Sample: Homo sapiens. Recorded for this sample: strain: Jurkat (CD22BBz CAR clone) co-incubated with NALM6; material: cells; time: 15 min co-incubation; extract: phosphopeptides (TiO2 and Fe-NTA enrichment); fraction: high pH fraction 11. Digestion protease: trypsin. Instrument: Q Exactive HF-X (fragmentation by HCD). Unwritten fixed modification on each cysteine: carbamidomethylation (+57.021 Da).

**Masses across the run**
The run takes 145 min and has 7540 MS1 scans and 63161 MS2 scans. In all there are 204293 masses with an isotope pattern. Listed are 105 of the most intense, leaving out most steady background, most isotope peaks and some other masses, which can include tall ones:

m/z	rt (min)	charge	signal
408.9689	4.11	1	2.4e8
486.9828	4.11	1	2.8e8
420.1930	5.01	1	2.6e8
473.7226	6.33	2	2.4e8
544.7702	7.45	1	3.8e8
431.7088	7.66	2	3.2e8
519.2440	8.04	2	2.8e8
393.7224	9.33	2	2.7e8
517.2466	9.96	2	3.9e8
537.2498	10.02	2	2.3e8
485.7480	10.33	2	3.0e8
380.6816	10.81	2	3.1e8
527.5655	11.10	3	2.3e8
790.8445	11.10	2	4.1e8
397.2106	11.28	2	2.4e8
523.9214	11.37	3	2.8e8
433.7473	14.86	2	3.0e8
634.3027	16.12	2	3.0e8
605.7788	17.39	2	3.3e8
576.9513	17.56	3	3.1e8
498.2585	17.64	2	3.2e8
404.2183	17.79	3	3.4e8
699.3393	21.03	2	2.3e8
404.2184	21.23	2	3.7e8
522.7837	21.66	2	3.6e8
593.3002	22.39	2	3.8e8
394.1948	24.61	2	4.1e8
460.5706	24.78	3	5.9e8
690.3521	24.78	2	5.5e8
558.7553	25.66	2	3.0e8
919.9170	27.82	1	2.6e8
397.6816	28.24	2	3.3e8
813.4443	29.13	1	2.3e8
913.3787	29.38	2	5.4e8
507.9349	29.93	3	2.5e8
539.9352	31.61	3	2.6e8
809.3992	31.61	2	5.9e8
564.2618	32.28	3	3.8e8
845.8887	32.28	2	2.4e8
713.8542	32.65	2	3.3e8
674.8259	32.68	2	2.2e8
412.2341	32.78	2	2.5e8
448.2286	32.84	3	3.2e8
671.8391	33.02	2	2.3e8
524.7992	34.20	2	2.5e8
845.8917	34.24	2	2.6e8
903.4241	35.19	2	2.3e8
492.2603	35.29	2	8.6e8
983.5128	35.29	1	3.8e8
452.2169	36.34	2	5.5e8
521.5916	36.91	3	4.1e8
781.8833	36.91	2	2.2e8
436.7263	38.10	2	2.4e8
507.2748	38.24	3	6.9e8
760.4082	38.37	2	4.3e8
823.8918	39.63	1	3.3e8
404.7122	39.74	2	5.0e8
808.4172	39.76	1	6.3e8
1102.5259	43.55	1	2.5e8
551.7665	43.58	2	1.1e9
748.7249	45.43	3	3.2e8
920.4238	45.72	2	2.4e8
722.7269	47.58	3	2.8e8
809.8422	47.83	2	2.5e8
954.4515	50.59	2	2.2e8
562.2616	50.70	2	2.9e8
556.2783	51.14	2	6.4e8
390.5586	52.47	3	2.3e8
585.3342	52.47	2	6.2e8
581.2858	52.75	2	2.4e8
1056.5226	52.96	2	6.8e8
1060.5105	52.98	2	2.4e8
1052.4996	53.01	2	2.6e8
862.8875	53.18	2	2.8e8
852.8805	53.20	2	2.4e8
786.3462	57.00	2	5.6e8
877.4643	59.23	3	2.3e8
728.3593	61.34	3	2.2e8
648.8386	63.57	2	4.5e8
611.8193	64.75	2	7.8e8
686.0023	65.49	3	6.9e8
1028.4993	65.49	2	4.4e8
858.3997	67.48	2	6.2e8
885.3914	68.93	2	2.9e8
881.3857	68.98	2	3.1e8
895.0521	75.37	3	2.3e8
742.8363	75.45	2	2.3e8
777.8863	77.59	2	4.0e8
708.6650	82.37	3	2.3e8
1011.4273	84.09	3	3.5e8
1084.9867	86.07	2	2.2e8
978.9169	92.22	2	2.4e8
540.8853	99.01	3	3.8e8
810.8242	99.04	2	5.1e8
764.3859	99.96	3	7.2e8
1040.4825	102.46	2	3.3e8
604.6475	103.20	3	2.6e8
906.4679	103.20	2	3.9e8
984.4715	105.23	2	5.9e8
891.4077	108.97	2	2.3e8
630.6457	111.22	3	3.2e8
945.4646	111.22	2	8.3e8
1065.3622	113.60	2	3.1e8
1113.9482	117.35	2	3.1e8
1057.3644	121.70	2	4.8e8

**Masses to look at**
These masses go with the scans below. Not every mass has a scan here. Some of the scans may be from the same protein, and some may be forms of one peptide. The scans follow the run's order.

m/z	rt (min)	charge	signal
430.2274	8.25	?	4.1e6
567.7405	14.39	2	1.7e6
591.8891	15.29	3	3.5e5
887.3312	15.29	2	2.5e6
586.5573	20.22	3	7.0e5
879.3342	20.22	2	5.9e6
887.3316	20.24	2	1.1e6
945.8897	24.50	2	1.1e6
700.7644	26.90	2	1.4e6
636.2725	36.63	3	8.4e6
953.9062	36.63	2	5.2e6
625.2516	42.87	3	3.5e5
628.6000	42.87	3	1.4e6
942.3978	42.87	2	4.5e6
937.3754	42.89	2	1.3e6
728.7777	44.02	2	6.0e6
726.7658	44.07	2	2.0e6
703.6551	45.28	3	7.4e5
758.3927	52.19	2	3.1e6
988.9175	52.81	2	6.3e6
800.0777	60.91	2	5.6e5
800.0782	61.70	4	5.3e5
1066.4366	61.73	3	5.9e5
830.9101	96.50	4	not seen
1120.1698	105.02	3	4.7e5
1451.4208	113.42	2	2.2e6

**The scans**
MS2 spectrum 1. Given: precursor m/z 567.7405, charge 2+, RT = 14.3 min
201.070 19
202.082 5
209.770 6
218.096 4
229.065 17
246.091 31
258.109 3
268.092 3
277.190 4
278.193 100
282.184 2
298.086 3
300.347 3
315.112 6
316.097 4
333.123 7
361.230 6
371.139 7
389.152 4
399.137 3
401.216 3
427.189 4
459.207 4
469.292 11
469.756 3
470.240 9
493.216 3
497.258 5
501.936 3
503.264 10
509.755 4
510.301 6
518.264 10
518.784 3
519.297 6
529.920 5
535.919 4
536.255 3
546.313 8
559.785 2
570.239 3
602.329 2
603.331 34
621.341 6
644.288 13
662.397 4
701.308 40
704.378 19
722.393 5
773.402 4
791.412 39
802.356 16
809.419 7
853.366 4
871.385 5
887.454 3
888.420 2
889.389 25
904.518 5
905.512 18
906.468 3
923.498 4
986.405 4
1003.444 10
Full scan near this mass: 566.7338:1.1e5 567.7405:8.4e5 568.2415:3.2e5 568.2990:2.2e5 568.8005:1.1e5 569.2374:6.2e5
Peak assignments: 202.082 -> int. NS, 218.096 -> a2, 229.065 -> b2-NH3, 246.091 -> b2, 278.193 -> y2, 315.112 -> b3-H2O, 316.097 -> b3-NH3, 333.123 -> b3, 361.230 -> y3-H3PO4, 459.207 -> y3, 493.216 -> y9-H2O 2+, 546.313 -> y5-H3PO4, 570.239 -> y4-NH3, 603.331 -> y6-H3PO4, 644.288 -> y5, 701.308 -> y6, 704.378 -> y7-H3PO4, 791.412 -> y8-H3PO4, 802.356 -> y7, 871.385 -> y8-H2O, 889.389 -> y8, 986.405 -> y9-NH3
Suggested sequence: MNSTGGQT(ph)PR(+6) - high
Protein: Protein IWS1 homolog (IWS1, Q96ST2)

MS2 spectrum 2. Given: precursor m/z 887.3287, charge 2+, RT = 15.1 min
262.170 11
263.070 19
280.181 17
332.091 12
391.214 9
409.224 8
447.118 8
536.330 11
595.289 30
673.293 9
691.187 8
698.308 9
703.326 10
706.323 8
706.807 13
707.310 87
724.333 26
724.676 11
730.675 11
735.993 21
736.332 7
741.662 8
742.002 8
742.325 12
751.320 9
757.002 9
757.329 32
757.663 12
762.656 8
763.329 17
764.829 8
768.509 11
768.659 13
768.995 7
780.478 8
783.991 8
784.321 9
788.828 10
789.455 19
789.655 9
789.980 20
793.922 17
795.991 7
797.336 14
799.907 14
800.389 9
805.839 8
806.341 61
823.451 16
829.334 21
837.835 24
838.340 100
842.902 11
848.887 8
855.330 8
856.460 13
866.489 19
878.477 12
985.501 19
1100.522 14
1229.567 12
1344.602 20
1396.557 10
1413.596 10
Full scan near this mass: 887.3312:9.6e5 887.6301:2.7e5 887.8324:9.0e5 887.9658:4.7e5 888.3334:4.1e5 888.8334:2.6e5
Peak assignments: 262.170 -> y2-H2O, 263.070 -> b2, 280.181 -> y2, 332.091 -> b3-H3PO4, 391.214 -> y3-H2O, 409.224 -> y3, 447.118 -> b4-H3PO4, 595.289 -> y5, 691.187 -> b6-H3PO4, 706.323 -> y6-H2O, 707.310 -> y6-NH3, 724.333 -> y6, 764.829 -> y13-H3PO4 2+, 838.340 -> precursor-H3PO4 2+, 855.330 -> precursor-CH4SO 2+, 856.460 -> y7, 985.501 -> y8, 1100.522 -> y9, 1229.567 -> y10, 1344.602 -> y11
Suggested sequence: M(ox)DS(ph)DEDEK(+4)EGEEEK(+4) - high
Protein: Protein IWS1 homolog (IWS1, Q96ST2)

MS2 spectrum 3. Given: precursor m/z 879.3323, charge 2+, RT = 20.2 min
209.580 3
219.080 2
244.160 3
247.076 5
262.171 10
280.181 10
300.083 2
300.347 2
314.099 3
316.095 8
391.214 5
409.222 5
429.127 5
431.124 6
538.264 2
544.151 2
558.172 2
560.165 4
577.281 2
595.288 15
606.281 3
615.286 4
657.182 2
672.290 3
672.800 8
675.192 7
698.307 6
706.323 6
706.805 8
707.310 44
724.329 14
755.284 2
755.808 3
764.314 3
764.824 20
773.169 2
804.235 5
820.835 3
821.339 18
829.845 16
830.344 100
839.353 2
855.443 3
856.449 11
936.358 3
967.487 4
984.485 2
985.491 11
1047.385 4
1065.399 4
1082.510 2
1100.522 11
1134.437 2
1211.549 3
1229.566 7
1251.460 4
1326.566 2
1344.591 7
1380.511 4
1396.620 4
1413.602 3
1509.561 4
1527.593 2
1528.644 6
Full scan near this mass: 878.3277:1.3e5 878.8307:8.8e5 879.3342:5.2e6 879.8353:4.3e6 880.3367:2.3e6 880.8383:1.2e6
Against scan 2, this peptide measures about 15.99 Da lighter. The peaks in common include scan 2's y3, y5, y6, y7, y8, y9, y10 and y11. Moved by the same mass: scan 2's b2 to 247.076.
Peak assignments: 219.080 -> a2, 247.076 -> b2, 262.171 -> y2-H2O, 280.181 -> y2, 316.095 -> b3-H3PO4, 391.214 -> y3-H2O, 409.222 -> y3, 431.124 -> b4-H3PO4, 538.264 -> y4, 560.165 -> b5-H3PO4, 577.281 -> y5-H2O, 595.288 -> y5, 606.281 -> y10-H2O 2+, 615.286 -> y10 2+, 672.800 -> y11 2+, 675.192 -> b6-H3PO4, 706.323 -> y6-H2O, 707.310 -> y6-NH3, 724.329 -> y6, 755.284 -> b13-H3PO4 2+, 764.824 -> y13-H3PO4 2+, 773.169 -> b6, 804.235 -> b7-H3PO4, 830.344 -> precursor-H3PO4 2+, 856.449 -> y7, 936.358 -> b8-H3PO4, 967.487 -> y8-H2O, 985.491 -> y8, 1065.399 -> b9-H3PO4, 1082.510 -> y9-H2O, 1100.522 -> y9, 1211.549 -> y10-H2O, 1229.566 -> y10, 1251.460 -> b11-H3PO4, 1344.591 -> y11, 1380.511 -> b12-H3PO4, 1413.602 -> y12-H3PO4, 1509.561 -> b13-H3PO4, 1528.644 -> y13-H3PO4
Suggested sequence: MDS(ph)DEDEK(+4)EGEEEK(+4) - high
Protein: Protein IWS1 homolog (IWS1, Q96ST2)

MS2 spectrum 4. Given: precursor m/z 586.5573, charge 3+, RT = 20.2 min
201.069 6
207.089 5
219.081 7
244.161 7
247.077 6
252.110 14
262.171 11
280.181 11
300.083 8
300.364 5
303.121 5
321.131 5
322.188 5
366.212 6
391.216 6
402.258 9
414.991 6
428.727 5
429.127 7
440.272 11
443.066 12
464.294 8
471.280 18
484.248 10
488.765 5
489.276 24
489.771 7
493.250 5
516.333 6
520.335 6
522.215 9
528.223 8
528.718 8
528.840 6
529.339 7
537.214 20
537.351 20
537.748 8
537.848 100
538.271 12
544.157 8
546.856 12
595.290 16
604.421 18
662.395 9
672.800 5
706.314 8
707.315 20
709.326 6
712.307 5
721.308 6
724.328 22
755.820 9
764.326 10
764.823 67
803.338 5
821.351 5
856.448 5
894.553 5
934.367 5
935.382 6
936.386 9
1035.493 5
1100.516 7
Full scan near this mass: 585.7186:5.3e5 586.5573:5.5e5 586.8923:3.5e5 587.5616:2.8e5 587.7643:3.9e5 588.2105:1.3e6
Same neutral mass as scan 3, in a different charge state and at about the same time. Shared peaks include that scan's b2, y2, y4, y5, y6, y7, y9 and y11 2+.
Peak assignments: 219.081 -> a2, 247.077 -> b2, 262.171 -> y2-H2O, 280.181 -> y2, 391.216 -> y3-H2O, 428.727 -> y7 2+, 484.248 -> y8-H2O 2+, 493.250 -> y8 2+, 538.271 -> y4, 595.290 -> y5, 672.800 -> y11 2+, 706.314 -> y6-H2O, 707.315 -> y6-NH3, 724.328 -> y6, 764.823 -> y13-H3PO4 2+, 856.448 -> y7, 1100.516 -> y9
Suggested sequence: MDS(ph)DEDEK(+4)EGEEEK(+4) - high
Protein: Protein IWS1 homolog (IWS1, Q96ST2)

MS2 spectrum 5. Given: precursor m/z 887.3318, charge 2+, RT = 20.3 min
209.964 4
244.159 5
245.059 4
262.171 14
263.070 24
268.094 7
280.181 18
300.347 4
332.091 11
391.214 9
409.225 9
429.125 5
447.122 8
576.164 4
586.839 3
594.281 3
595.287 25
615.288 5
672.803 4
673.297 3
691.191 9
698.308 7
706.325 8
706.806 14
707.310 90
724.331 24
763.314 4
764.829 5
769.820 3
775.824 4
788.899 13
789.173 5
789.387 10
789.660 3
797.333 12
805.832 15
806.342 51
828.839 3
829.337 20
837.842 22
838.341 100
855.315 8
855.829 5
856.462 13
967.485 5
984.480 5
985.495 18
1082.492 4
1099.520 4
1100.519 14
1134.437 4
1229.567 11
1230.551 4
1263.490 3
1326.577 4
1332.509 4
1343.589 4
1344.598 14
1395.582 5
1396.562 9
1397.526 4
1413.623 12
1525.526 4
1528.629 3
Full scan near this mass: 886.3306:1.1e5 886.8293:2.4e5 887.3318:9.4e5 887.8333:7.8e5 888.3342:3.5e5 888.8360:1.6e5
Same precursor as scan 2, but 5 min later. The peaks in common include scan 2's y3, y5, y6, y7, y8, y9, y10 and y11.
Peak assignments: 245.059 -> b2-H2O, 262.171 -> y2-H2O, 263.070 -> b2, 280.181 -> y2, 332.091 -> b3-H3PO4, 391.214 -> y3-H2O, 409.225 -> y3, 447.122 -> b4-H3PO4, 576.164 -> b5-H3PO4, 595.287 -> y5, 615.288 -> y10 2+, 672.803 -> y11 2+, 691.191 -> b6-H3PO4, 706.325 -> y6-H2O, 707.310 -> y6-NH3, 724.331 -> y6, 764.829 -> y13-H3PO4 2+, 789.173 -> b6, 838.341 -> precursor-H3PO4 2+, 856.462 -> y7, 967.485 -> y8-H2O, 985.495 -> y8, 1082.492 -> y9-H2O, 1100.519 -> y9, 1229.567 -> y10, 1326.577 -> y11-H2O, 1344.598 -> y11, 1413.623 -> y12-H3PO4, 1525.526 -> b13-H3PO4, 1528.629 -> y13-H3PO4
Suggested sequence: M(ox)DS(ph)DEDEK(+4)EGEEEK(+4) - high
Protein: Protein IWS1 homolog (IWS1, Q96ST2)

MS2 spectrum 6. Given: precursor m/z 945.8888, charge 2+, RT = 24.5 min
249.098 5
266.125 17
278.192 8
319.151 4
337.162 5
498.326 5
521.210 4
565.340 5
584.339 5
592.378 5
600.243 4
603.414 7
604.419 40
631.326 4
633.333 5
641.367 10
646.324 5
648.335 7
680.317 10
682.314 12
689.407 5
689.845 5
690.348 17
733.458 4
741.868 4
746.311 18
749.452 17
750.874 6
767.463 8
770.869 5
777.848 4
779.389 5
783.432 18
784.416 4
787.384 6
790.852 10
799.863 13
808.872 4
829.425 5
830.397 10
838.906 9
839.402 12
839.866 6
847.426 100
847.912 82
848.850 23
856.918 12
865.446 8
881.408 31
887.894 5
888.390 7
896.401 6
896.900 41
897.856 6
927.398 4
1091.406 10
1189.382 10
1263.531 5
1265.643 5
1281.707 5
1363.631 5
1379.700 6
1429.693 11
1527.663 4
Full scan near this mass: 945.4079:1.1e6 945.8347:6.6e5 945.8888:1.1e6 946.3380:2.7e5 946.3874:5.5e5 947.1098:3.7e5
Peak assignments: 249.098 -> b2-NH3, 266.125 -> b2, 278.192 -> y2, 319.151 -> b3-H2O, 337.162 -> b3, 521.210 -> b5-H3PO4, 604.419 -> y5, 733.458 -> y6, 896.900 -> precursor-H3PO4 2+, 1189.382 -> b10-H3PO4, 1527.663 -> y13-H3PO4
Suggested sequence: HQAS(ph)DS(ph)ENEEPPK(+4)PR(+6) - fairly high
Protein: Protein IWS1 homolog (IWS1, Q96ST2)

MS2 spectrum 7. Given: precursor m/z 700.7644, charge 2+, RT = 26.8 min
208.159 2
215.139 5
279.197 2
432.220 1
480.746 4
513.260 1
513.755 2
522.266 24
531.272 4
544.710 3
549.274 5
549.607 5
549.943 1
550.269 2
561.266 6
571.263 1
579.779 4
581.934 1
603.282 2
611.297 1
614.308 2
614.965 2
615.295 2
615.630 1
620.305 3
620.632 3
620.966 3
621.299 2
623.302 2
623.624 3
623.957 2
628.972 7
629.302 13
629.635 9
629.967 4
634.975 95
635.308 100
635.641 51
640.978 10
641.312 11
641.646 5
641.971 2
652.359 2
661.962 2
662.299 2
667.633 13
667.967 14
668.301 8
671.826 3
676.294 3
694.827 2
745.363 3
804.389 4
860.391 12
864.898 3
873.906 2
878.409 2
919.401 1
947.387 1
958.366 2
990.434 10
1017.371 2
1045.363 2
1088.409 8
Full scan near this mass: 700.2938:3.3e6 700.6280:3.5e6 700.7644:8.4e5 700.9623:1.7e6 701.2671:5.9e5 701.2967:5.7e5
Peak assignments: 208.159 -> y2, 215.139 -> b2, 279.197 -> y3, 544.710 -> y10-H3PO4 2+, 1017.371 -> y9-H3PO4, 1088.409 -> y10-H3PO4
Suggested sequence: TIAS(ph)DS(ph)EEEAGK(+4) - medium
Protein: Protein IWS1 homolog (IWS1, Q96ST2), if the peptide is right

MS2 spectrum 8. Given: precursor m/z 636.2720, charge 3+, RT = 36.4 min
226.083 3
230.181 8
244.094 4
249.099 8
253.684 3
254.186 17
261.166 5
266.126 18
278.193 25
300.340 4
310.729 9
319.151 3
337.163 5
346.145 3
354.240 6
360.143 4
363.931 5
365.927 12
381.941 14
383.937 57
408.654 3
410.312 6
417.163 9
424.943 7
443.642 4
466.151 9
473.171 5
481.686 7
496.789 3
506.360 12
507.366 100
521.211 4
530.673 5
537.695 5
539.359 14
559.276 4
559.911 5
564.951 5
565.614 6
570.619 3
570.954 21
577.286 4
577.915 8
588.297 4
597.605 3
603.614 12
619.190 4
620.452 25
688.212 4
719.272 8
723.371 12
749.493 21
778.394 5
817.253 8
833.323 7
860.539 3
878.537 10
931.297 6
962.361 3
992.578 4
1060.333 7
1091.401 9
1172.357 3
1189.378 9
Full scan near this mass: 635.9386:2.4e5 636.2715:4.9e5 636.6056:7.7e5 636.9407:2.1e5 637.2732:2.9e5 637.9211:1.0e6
Peak assignments: 226.083 -> int. EN-H2O, 230.181 -> int. PK(+4), 244.094 -> int. EN, 249.099 -> b2-NH3, 254.186 -> y4 2+, 261.166 -> y2-NH3, 266.126 -> b2, 278.193 -> y2, 310.729 -> y5 2+, 319.151 -> b3-H2O, 337.163 -> b3, 410.312 -> y3, 466.151 -> b8-H3PO4 2+, 496.789 -> y8 2+, 507.366 -> y4, 521.211 -> b5-H3PO4, 530.673 -> b9-H3PO4 2+, 603.614 -> precursor-H3PO4 3+, 619.190 -> b5, 620.452 -> y5, 688.212 -> b6-H3PO4, 749.493 -> y6, 817.253 -> b7-H3PO4, 878.537 -> y7, 931.297 -> b8-H3PO4, 992.578 -> y8, 1060.333 -> b9-H3PO4, 1189.378 -> b10-H3PO4
Suggested sequence: HQAS(ph)DS(ph)ENEELPK(+4)PR(+6) - high
Protein: Protein IWS1 homolog (IWS1, Q96ST2)

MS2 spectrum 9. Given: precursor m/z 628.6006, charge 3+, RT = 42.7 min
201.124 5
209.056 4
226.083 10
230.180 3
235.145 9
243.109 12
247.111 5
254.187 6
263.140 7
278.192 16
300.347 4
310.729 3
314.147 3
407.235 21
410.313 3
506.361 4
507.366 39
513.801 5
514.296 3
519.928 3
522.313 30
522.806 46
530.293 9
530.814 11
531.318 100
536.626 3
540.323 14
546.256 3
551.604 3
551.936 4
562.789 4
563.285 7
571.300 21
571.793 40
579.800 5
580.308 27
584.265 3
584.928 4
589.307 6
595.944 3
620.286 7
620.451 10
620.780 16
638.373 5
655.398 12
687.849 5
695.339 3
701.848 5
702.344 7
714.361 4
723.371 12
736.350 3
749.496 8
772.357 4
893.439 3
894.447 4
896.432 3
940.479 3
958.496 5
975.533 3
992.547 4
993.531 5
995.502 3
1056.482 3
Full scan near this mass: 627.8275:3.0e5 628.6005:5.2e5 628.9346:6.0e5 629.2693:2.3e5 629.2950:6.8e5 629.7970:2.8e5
Peak assignments: 226.083 -> b2-NH3, 243.109 -> b2, 254.187 -> y4 2+, 278.192 -> y2, 310.729 -> y5 2+, 314.147 -> b3, 410.313 -> y3, 507.366 -> y4, 595.944 -> precursor-H3PO4 3+, 620.451 -> y5, 749.496 -> y6, 772.357 -> y13-H3PO4 2+
Suggested sequence: NQAS(ph)DS(ph)ENEELPK(+4)PR(+6) - high
Protein: Protein IWS1 homolog (IWS1, Q96ST2)

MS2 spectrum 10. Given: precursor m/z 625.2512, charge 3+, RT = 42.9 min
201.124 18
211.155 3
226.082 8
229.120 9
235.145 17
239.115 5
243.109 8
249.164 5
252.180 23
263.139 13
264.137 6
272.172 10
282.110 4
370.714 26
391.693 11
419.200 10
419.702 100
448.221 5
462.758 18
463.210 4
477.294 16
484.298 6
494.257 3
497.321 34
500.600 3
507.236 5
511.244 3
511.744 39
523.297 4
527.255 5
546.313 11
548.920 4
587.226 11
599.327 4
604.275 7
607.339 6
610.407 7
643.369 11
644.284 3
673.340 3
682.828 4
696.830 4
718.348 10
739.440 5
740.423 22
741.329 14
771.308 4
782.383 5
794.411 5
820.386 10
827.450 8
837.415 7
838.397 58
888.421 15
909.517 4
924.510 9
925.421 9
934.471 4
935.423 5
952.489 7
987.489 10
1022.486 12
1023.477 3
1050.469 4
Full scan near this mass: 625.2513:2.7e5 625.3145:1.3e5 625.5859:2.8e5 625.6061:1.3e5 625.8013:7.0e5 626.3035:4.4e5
Relative to scan 9, the neutral mass is about 10.05 Da lighter. The peaks in common include that scan's b2. Moved by the same mass, divided by the ion's charge: scan 9's y4 to 497.321, y4 2+ to 249.164, y5 to 610.407.
Peak assignments: 226.082 -> b2-NH3, 243.109 -> b2, 249.164 -> y4 2+, 272.172 -> y2, 497.321 -> y4, 610.407 -> y5
Suggested sequence: NQAS(ph)DS(ph)ENEELPKPR - fairly high
Protein: Protein IWS1 homolog (IWS1, Q96ST2)

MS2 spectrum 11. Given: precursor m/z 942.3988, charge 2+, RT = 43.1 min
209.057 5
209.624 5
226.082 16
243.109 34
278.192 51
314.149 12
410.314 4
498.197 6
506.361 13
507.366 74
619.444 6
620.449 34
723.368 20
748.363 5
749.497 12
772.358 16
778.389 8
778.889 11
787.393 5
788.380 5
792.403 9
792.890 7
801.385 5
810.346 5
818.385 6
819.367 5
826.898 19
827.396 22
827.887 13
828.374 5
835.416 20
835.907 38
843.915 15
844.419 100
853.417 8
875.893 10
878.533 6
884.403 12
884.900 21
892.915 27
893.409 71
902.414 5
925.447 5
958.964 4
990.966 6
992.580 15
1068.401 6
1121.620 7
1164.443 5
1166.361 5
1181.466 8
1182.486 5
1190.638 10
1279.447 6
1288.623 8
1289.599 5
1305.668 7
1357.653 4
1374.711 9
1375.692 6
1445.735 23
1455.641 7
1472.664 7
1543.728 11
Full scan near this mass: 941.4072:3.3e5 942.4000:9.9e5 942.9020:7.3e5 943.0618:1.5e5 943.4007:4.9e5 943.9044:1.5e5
Same neutral mass as scan 9, in a different charge state and at about the same time. The peaks in common include that scan's b2, b3, y2, y3, y4, y5 and y6.
Peak assignments: 226.082 -> b2-NH3, 243.109 -> b2, 278.192 -> y2, 314.149 -> b3, 410.314 -> y3, 498.197 -> b5-H3PO4, 507.366 -> y4, 620.449 -> y5, 749.497 -> y6, 772.358 -> y13-H3PO4 2+, 878.533 -> y7, 893.409 -> precursor-H3PO4 2+, 992.580 -> y8, 1121.620 -> y9, 1166.361 -> b10-H3PO4, 1190.638 -> y10-H3PO4, 1279.447 -> b11-H3PO4, 1288.623 -> y10, 1305.668 -> y11-H3PO4, 1472.664 -> y12-H3PO4
Suggested sequence: NQAS(ph)DS(ph)ENEELPK(+4)PR(+6) - high
Protein: Protein IWS1 homolog (IWS1, Q96ST2)

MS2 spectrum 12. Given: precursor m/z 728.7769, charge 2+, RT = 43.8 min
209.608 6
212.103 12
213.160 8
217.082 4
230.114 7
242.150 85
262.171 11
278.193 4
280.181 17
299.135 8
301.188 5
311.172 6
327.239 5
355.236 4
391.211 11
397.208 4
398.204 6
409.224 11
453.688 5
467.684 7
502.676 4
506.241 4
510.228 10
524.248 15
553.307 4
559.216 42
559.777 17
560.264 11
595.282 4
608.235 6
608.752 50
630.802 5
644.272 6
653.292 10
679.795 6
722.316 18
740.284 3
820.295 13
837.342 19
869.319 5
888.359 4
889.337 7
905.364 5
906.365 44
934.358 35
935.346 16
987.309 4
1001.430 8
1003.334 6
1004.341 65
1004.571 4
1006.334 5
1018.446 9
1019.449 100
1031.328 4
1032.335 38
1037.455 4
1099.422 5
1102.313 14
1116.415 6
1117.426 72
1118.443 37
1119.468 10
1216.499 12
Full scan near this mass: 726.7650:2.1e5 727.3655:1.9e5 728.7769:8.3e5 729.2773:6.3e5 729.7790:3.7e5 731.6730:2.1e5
Peak assignments: 213.160 -> int. VL, 242.150 -> b3, 262.171 -> y2-H2O, 280.181 -> y2, 327.239 -> a4, 355.236 -> b4, 391.211 -> y3-H2O, 409.224 -> y3, 502.676 -> y8-H3PO4 2+, 506.241 -> y4-H2O, 524.248 -> y4, 559.216 -> y9-H3PO4 2+, 608.752 -> y10-H3PO4 2+, 644.272 -> y11-H3PO4 2+, 653.292 -> y5, 679.795 -> precursor-H3PO4 2+, 722.316 -> y6-H3PO4, 820.295 -> y6, 837.342 -> y7-H3PO4, 1004.341 -> y8-H3PO4, 1102.313 -> y8, 1117.426 -> y9-H3PO4, 1216.499 -> y10-H3PO4
Suggested sequence: AAVLS(ph)DS(ph)EDEEK(+4) - high
Protein: Protein IWS1 homolog (IWS1, Q96ST2)

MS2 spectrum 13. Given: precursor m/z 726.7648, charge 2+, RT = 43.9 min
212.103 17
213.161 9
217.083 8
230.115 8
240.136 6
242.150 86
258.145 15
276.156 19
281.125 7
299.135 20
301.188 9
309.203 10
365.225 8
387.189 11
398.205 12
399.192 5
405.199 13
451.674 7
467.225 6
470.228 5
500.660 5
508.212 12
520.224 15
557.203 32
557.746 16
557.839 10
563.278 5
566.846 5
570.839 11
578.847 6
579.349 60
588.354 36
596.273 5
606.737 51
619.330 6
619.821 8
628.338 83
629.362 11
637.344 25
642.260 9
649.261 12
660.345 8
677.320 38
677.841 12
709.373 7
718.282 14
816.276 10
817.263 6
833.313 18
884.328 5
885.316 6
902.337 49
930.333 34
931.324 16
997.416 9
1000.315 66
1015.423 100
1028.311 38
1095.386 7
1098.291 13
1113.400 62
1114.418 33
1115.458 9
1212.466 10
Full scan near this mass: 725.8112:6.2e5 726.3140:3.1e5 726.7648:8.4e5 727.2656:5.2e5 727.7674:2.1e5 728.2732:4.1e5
Compared with scan 12, the neutral mass is about 4.02 Da lighter. Recurring here: scan 12's b3. Shifted by that mass: that scan's y2 to 276.156, y3 to 405.199, y4 to 520.224, y5 to 649.261, y6 to 816.276.
Peak assignments: 242.150 -> b3, 258.145 -> y2-H2O, 276.156 -> y2, 387.189 -> y3-H2O, 405.199 -> y3, 500.660 -> y8-H3PO4 2+, 520.224 -> y4, 557.203 -> y9-H3PO4 2+, 606.737 -> y10-H3PO4 2+, 642.260 -> y11-H3PO4 2+, 649.261 -> y5, 718.282 -> y6-H3PO4, 816.276 -> y6, 833.313 -> y7-H3PO4, 1000.315 -> y8-H3PO4, 1098.291 -> y8, 1113.400 -> y9-H3PO4, 1212.466 -> y10-H3PO4
Suggested sequence: AAVLS(ph)DS(ph)EDEEK - high
Protein: Protein IWS1 homolog (IWS1, Q96ST2)

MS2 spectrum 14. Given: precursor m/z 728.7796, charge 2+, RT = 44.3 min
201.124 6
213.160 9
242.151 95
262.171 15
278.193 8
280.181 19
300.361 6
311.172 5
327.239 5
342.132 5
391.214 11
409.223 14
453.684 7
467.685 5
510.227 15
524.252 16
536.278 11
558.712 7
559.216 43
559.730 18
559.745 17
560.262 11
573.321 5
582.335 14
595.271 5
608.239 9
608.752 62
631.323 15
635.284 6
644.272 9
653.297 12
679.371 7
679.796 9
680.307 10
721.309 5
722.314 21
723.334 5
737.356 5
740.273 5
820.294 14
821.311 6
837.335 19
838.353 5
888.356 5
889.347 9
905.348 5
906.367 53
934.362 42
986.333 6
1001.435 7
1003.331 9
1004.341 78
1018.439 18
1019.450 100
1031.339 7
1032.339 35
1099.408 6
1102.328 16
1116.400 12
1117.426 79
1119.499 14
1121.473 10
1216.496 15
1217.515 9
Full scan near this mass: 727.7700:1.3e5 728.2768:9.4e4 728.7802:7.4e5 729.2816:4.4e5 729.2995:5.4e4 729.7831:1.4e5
The same precursor as scan 12 and at about the same time. Shared peaks include scan 12's b3, y2, y3, y4, y5, y6 and y8.
Peak assignments: 213.160 -> int. VL, 242.151 -> b3, 262.171 -> y2-H2O, 280.181 -> y2, 391.214 -> y3-H2O, 409.223 -> y3, 524.252 -> y4, 559.216 -> y9-H3PO4 2+, 608.752 -> y10-H3PO4 2+, 635.284 -> y5-H2O, 644.272 -> y11-H3PO4 2+, 653.297 -> y5, 679.796 -> precursor-H3PO4 2+, 722.314 -> y6-H3PO4, 820.294 -> y6, 837.335 -> y7-H3PO4, 1004.341 -> y8-H3PO4, 1102.328 -> y8, 1117.426 -> y9-H3PO4, 1216.496 -> y10-H3PO4
Suggested sequence: AAVLS(ph)DS(ph)EDEEK(+4) - high
Protein: Protein IWS1 homolog (IWS1, Q96ST2)

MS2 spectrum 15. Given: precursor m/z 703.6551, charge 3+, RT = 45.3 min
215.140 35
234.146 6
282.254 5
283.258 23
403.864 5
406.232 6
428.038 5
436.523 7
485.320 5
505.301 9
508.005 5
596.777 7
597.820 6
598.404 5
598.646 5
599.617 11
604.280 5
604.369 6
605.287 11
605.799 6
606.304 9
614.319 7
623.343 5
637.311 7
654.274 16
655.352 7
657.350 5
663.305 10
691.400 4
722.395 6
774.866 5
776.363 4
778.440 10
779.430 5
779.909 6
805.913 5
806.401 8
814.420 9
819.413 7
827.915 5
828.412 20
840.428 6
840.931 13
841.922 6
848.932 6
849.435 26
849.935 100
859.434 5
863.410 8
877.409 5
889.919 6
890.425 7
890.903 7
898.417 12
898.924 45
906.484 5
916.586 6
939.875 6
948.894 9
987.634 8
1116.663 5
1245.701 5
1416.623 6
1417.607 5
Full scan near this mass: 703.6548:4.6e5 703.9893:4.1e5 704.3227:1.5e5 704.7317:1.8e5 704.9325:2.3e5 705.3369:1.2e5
Peak assignments: 215.140 -> b2, 283.258 -> y2, 485.320 -> y4, 598.404 -> y5, 722.395 -> y13-H3PO4 2+, 779.909 -> y14-H3PO4 2+, 863.410 -> y15-H3PO4 2+, 898.924 -> y16-H3PO4 2+, 916.586 -> y8, 987.634 -> y9, 1116.663 -> y10, 1245.701 -> y11
Suggested sequence: TIAS(ph)DS(ph)EEEAGK(+4)ELSDK(+4)K(+4) - high
Protein: Protein IWS1 homolog (IWS1, Q96ST2)

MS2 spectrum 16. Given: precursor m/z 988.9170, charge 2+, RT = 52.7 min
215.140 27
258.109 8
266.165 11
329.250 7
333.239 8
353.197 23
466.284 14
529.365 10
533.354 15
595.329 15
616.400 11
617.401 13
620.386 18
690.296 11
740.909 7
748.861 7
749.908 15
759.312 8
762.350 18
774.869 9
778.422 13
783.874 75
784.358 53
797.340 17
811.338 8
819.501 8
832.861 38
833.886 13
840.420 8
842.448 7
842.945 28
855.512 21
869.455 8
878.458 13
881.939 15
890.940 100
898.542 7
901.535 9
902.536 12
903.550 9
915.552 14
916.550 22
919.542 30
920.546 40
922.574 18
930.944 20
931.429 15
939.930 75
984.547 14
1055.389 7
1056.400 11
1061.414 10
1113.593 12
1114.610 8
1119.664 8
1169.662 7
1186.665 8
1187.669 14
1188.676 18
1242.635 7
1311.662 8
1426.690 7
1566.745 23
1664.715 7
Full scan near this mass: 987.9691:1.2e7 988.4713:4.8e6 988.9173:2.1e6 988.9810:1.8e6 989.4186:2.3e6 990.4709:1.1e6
Relative to scan 15, the neutral mass is about 132.12 Da lighter. Recurring here: that scan's b2. Shifted by that mass: that scan's y4 to 353.197 (y3 here), y5 to 466.284 (y4 here), y9 to 855.512 (y8 here), y10 to 984.547 (y9 here), y11 to 1113.593 (y10 here).
Peak assignments: 215.140 -> b2, 258.109 -> int. EAG, 266.165 -> y2, 353.197 -> y3, 466.284 -> y4, 595.329 -> y5, 797.340 -> y14-H3PO4 2+, 832.861 -> y15-H3PO4 2+, 855.512 -> y8, 939.930 -> precursor-H3PO4 2+, 984.547 -> y9, 1113.593 -> y10, 1242.635 -> y11, 1311.662 -> y12-H3PO4, 1426.690 -> y13-H3PO4, 1664.715 -> y15-H3PO4
Suggested sequence: TIAS(ph)DS(ph)EEEAGK(+4)ELSDK(+4) - high
Protein: Protein IWS1 homolog (IWS1, Q96ST2)

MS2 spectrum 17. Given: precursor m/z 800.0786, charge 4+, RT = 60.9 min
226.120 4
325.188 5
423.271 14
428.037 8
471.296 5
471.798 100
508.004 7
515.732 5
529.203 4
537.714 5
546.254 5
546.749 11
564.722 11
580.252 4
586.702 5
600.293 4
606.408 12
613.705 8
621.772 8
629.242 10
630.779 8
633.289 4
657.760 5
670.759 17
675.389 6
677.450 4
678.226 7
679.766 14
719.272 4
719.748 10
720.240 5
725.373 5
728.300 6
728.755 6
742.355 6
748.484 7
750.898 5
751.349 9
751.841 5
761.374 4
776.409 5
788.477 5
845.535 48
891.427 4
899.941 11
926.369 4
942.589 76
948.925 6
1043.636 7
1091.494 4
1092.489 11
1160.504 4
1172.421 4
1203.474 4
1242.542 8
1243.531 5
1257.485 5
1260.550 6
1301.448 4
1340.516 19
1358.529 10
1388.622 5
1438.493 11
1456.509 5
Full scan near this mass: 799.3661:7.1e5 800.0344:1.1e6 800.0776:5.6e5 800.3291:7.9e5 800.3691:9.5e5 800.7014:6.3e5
Peak assignments: no ion series assigned
Suggested sequence: unassigned

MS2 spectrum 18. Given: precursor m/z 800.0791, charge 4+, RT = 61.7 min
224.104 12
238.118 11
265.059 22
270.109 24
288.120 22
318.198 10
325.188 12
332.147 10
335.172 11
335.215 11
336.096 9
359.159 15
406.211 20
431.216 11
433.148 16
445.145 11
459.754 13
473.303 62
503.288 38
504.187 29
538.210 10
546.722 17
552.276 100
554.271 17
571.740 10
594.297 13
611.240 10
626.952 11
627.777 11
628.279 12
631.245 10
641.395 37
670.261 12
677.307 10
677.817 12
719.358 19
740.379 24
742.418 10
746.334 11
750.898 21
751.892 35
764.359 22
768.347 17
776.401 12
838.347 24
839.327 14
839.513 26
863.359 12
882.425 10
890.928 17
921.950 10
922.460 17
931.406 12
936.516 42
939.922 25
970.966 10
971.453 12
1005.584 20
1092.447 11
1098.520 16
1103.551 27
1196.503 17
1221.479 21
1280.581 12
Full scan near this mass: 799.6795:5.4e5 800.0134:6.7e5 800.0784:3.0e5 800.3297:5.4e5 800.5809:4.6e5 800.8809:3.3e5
Peak assignments: 318.198 -> y2, 332.147 -> b3, 431.216 -> b4, 538.210 -> b10-NH3 2+, 546.722 -> b10 2+, 611.240 -> b11 2+, 776.401 -> y6, 863.359 -> b8, 939.922 -> y16-H3PO4 2+, 1092.447 -> b10, 1221.479 -> b11
Suggested sequence: GHHVTDSENDEPLNLNAS(ph)DS(ph)ESEELHR(+6) - medium
Protein: Protein IWS1 homolog (IWS1, Q96ST2), if the peptide is right

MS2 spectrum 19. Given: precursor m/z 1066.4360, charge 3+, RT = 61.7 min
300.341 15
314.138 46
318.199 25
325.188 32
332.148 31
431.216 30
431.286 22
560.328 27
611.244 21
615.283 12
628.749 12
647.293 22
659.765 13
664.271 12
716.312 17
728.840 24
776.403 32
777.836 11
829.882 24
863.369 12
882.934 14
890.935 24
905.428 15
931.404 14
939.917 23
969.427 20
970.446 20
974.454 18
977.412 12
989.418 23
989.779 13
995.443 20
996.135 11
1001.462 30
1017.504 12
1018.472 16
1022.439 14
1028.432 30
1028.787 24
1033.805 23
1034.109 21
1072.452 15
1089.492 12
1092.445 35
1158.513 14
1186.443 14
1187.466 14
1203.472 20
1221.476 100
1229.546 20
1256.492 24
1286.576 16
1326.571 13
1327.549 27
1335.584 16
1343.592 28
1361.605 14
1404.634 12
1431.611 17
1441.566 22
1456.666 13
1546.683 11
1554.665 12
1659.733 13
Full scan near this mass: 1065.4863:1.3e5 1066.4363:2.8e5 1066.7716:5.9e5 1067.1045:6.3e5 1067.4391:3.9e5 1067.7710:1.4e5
Peak assignments: 314.138 -> b3-H2O, 318.199 -> y2, 325.188 -> int. PLN, 332.148 -> b3, 431.216 -> b4, 431.286 -> y3, 560.328 -> y4, 611.244 -> b11 2+, 628.749 -> y10-H3PO4 2+, 647.293 -> b6, 659.765 -> b12 2+, 664.271 -> y11-H3PO4 2+, 716.312 -> b13 2+, 776.403 -> y6, 777.836 -> y13-H3PO4 2+, 829.882 -> b15 2+, 863.369 -> b8, 939.917 -> y16-H3PO4 2+, 974.454 -> y8-H3PO4, 977.412 -> b9, 1072.452 -> y8, 1089.492 -> y9-H3PO4, 1092.445 -> b10, 1187.466 -> y9, 1203.472 -> b11-H2O, 1221.476 -> b11, 1256.492 -> y10-H3PO4, 1327.549 -> y11-H3PO4, 1431.611 -> b13, 1441.566 -> y12-H3PO4, 1554.665 -> y13-H3PO4
Suggested sequence: GHHVTDSENDEPLNLNAS(ph)DS(ph)ESEELHR(+6) - fairly high; GHHVTDSENDEPLNLNAS(ph)DSES(ph)EELHR(+6) - very low
Protein: Protein IWS1 homolog (IWS1, Q96ST2)

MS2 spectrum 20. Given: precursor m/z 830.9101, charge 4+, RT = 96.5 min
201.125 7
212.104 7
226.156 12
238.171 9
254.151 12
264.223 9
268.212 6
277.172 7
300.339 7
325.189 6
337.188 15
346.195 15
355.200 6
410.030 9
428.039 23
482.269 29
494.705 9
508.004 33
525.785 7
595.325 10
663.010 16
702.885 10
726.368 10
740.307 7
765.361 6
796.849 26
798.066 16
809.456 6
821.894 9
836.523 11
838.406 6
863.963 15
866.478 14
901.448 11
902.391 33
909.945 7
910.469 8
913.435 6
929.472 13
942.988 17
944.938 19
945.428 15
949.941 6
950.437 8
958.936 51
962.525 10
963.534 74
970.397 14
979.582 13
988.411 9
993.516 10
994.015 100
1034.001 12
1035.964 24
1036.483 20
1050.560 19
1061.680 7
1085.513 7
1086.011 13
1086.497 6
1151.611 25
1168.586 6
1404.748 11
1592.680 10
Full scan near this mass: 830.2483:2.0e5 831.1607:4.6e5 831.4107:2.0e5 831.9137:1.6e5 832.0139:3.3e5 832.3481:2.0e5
Peak assignments: 201.125 -> int. VT, 212.104 -> int. PN, 238.171 -> y2, 254.151 -> int. PGV, 277.172 -> b2, 325.189 -> int. LPN, 346.195 -> b3-H3PO4, 355.200 -> int. PGVT, 482.269 -> y9 2+, 494.705 -> b8 2+, 525.785 -> y10 2+, 595.325 -> y5, 702.885 -> y14 2+, 740.307 -> b12 2+, 796.849 -> b13 2+, 809.456 -> y7, 866.478 -> y8, 902.391 -> b15 2+, 909.945 -> b16-H3PO4 2+, 949.941 -> b16-H2O 2+, 950.437 -> b16-NH3 2+, 958.936 -> b16 2+, 963.534 -> y9, 970.397 -> b8-H2O, 988.411 -> b8, 1035.964 -> b18 2+, 1050.560 -> y10, 1085.513 -> b19 2+, 1086.011 -> b19 2+ isotope, 1151.611 -> y11, 1404.748 -> y14, 1592.680 -> b13
Suggested sequence: R(+6)NS(ph)PM(ox)AQTPPCHLPNIPGVTSPGTLIEDSK(+4) - fairly high
Protein: Eukaryotic translation initiation factor 4E-binding protein 2 (EIF4EBP2, Q13542)

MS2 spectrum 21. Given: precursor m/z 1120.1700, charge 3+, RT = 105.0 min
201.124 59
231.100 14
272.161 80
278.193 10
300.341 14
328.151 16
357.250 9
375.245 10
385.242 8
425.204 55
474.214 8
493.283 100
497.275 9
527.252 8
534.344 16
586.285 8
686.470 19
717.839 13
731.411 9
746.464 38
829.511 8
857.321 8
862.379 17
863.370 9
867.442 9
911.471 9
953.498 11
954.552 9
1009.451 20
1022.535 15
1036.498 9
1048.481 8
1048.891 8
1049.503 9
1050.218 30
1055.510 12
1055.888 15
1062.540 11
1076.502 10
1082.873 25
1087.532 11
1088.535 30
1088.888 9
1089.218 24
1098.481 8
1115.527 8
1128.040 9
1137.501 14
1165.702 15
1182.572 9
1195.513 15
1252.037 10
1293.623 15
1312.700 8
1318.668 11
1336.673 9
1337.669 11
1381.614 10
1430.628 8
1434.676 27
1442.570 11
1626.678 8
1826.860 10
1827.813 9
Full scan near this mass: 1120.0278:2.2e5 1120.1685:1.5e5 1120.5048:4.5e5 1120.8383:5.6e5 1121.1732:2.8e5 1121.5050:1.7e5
Peak assignments: 201.124 -> b2, 272.161 -> b3, 357.250 -> a4, 385.242 -> b4, 493.283 -> y5, 717.839 -> y14 2+, 862.379 -> y8, 911.471 -> y9-H3PO4, 953.498 -> b10-NH3, 1009.451 -> y9, 1434.676 -> y14
Suggested sequence: TVAISDAAQLPHDYCTT(ph)PGGTLFSTT(ph)PGGTR(+6) - very low; TVAISDAAQLPHDYCTT(ph)PGGTLFS(ph)TTPGGTR(+6) - very low; TVAISDAAQLPHDYCTT(ph)PGGTLFST(ph)TPGGTR(+6) - very low
Protein: Eukaryotic translation initiation factor 4E-binding protein 2 (EIF4EBP2, Q13542), if the peptide is right

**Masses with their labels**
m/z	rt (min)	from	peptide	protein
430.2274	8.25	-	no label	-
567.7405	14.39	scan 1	MNSTGGQT(ph)PR(+6)	IWS1
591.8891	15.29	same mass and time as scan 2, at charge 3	M(ox)DS(ph)DEDEK(+4)EGEEEK(+4)	IWS1
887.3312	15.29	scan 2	M(ox)DS(ph)DEDEK(+4)EGEEEK(+4)	IWS1
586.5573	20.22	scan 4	MDS(ph)DEDEK(+4)EGEEEK(+4)	IWS1
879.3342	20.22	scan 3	MDS(ph)DEDEK(+4)EGEEEK(+4)	IWS1
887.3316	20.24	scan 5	M(ox)DS(ph)DEDEK(+4)EGEEEK(+4)	IWS1
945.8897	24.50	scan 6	HQAS(ph)DS(ph)ENEEPPK(+4)PR(+6)	IWS1
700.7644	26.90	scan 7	TIAS(ph)DS(ph)EEEAGK(+4) (uncertain)	IWS1, if the peptide is right
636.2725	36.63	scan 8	HQAS(ph)DS(ph)ENEELPK(+4)PR(+6)	IWS1
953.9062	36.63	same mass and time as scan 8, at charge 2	HQAS(ph)DS(ph)ENEELPK(+4)PR(+6)	IWS1
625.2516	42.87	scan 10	NQAS(ph)DS(ph)ENEELPKPR	IWS1
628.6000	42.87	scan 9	NQAS(ph)DS(ph)ENEELPK(+4)PR(+6)	IWS1
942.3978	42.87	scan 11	NQAS(ph)DS(ph)ENEELPK(+4)PR(+6)	IWS1
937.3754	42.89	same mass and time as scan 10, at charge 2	NQAS(ph)DS(ph)ENEELPKPR	IWS1
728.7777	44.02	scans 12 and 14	AAVLS(ph)DS(ph)EDEEK(+4)	IWS1
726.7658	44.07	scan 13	AAVLS(ph)DS(ph)EDEEK	IWS1
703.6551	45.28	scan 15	TIAS(ph)DS(ph)EEEAGK(+4)ELSDK(+4)K(+4)	IWS1
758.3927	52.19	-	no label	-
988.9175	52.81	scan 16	TIAS(ph)DS(ph)EEEAGK(+4)ELSDK(+4)	IWS1
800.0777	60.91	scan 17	no label	-
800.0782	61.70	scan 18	GHHVTDSENDEPLNLNAS(ph)DS(ph)ESEELHR(+6) (uncertain)	IWS1, if the peptide is right
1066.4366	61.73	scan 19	GHHVTDSENDEPLNLNAS(ph)DS(ph)ESEELHR(+6) (site uncertain)	IWS1
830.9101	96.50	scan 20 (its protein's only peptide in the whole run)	R(+6)NS(ph)PM(ox)AQTPPCHLPNIPGVTSPGTLIEDSK(+4)	EIF4EBP2 (rests on one peptide)
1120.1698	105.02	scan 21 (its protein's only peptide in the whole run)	TVAISDAAQLPHDYCTT(ph)PGGTLFSTT(ph)PGGTR(+6) (only a guess)	EIF4EBP2, if the peptide is right (rests on one peptide)
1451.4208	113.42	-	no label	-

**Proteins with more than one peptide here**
- Scans 1, 2, 3, 4, 5, 6, 8, 9, 10, 11, 12, 13, 14, 15, 16 and 19: 9 peptides of Protein IWS1 homolog (IWS1, Q96ST2). These scans cover residues 63-89, 193-207, 232-246, 284-298, 375-388, 394-405, 435-452 and 718-727 of its 819 residues. Scans 7 and 18 may belong here too.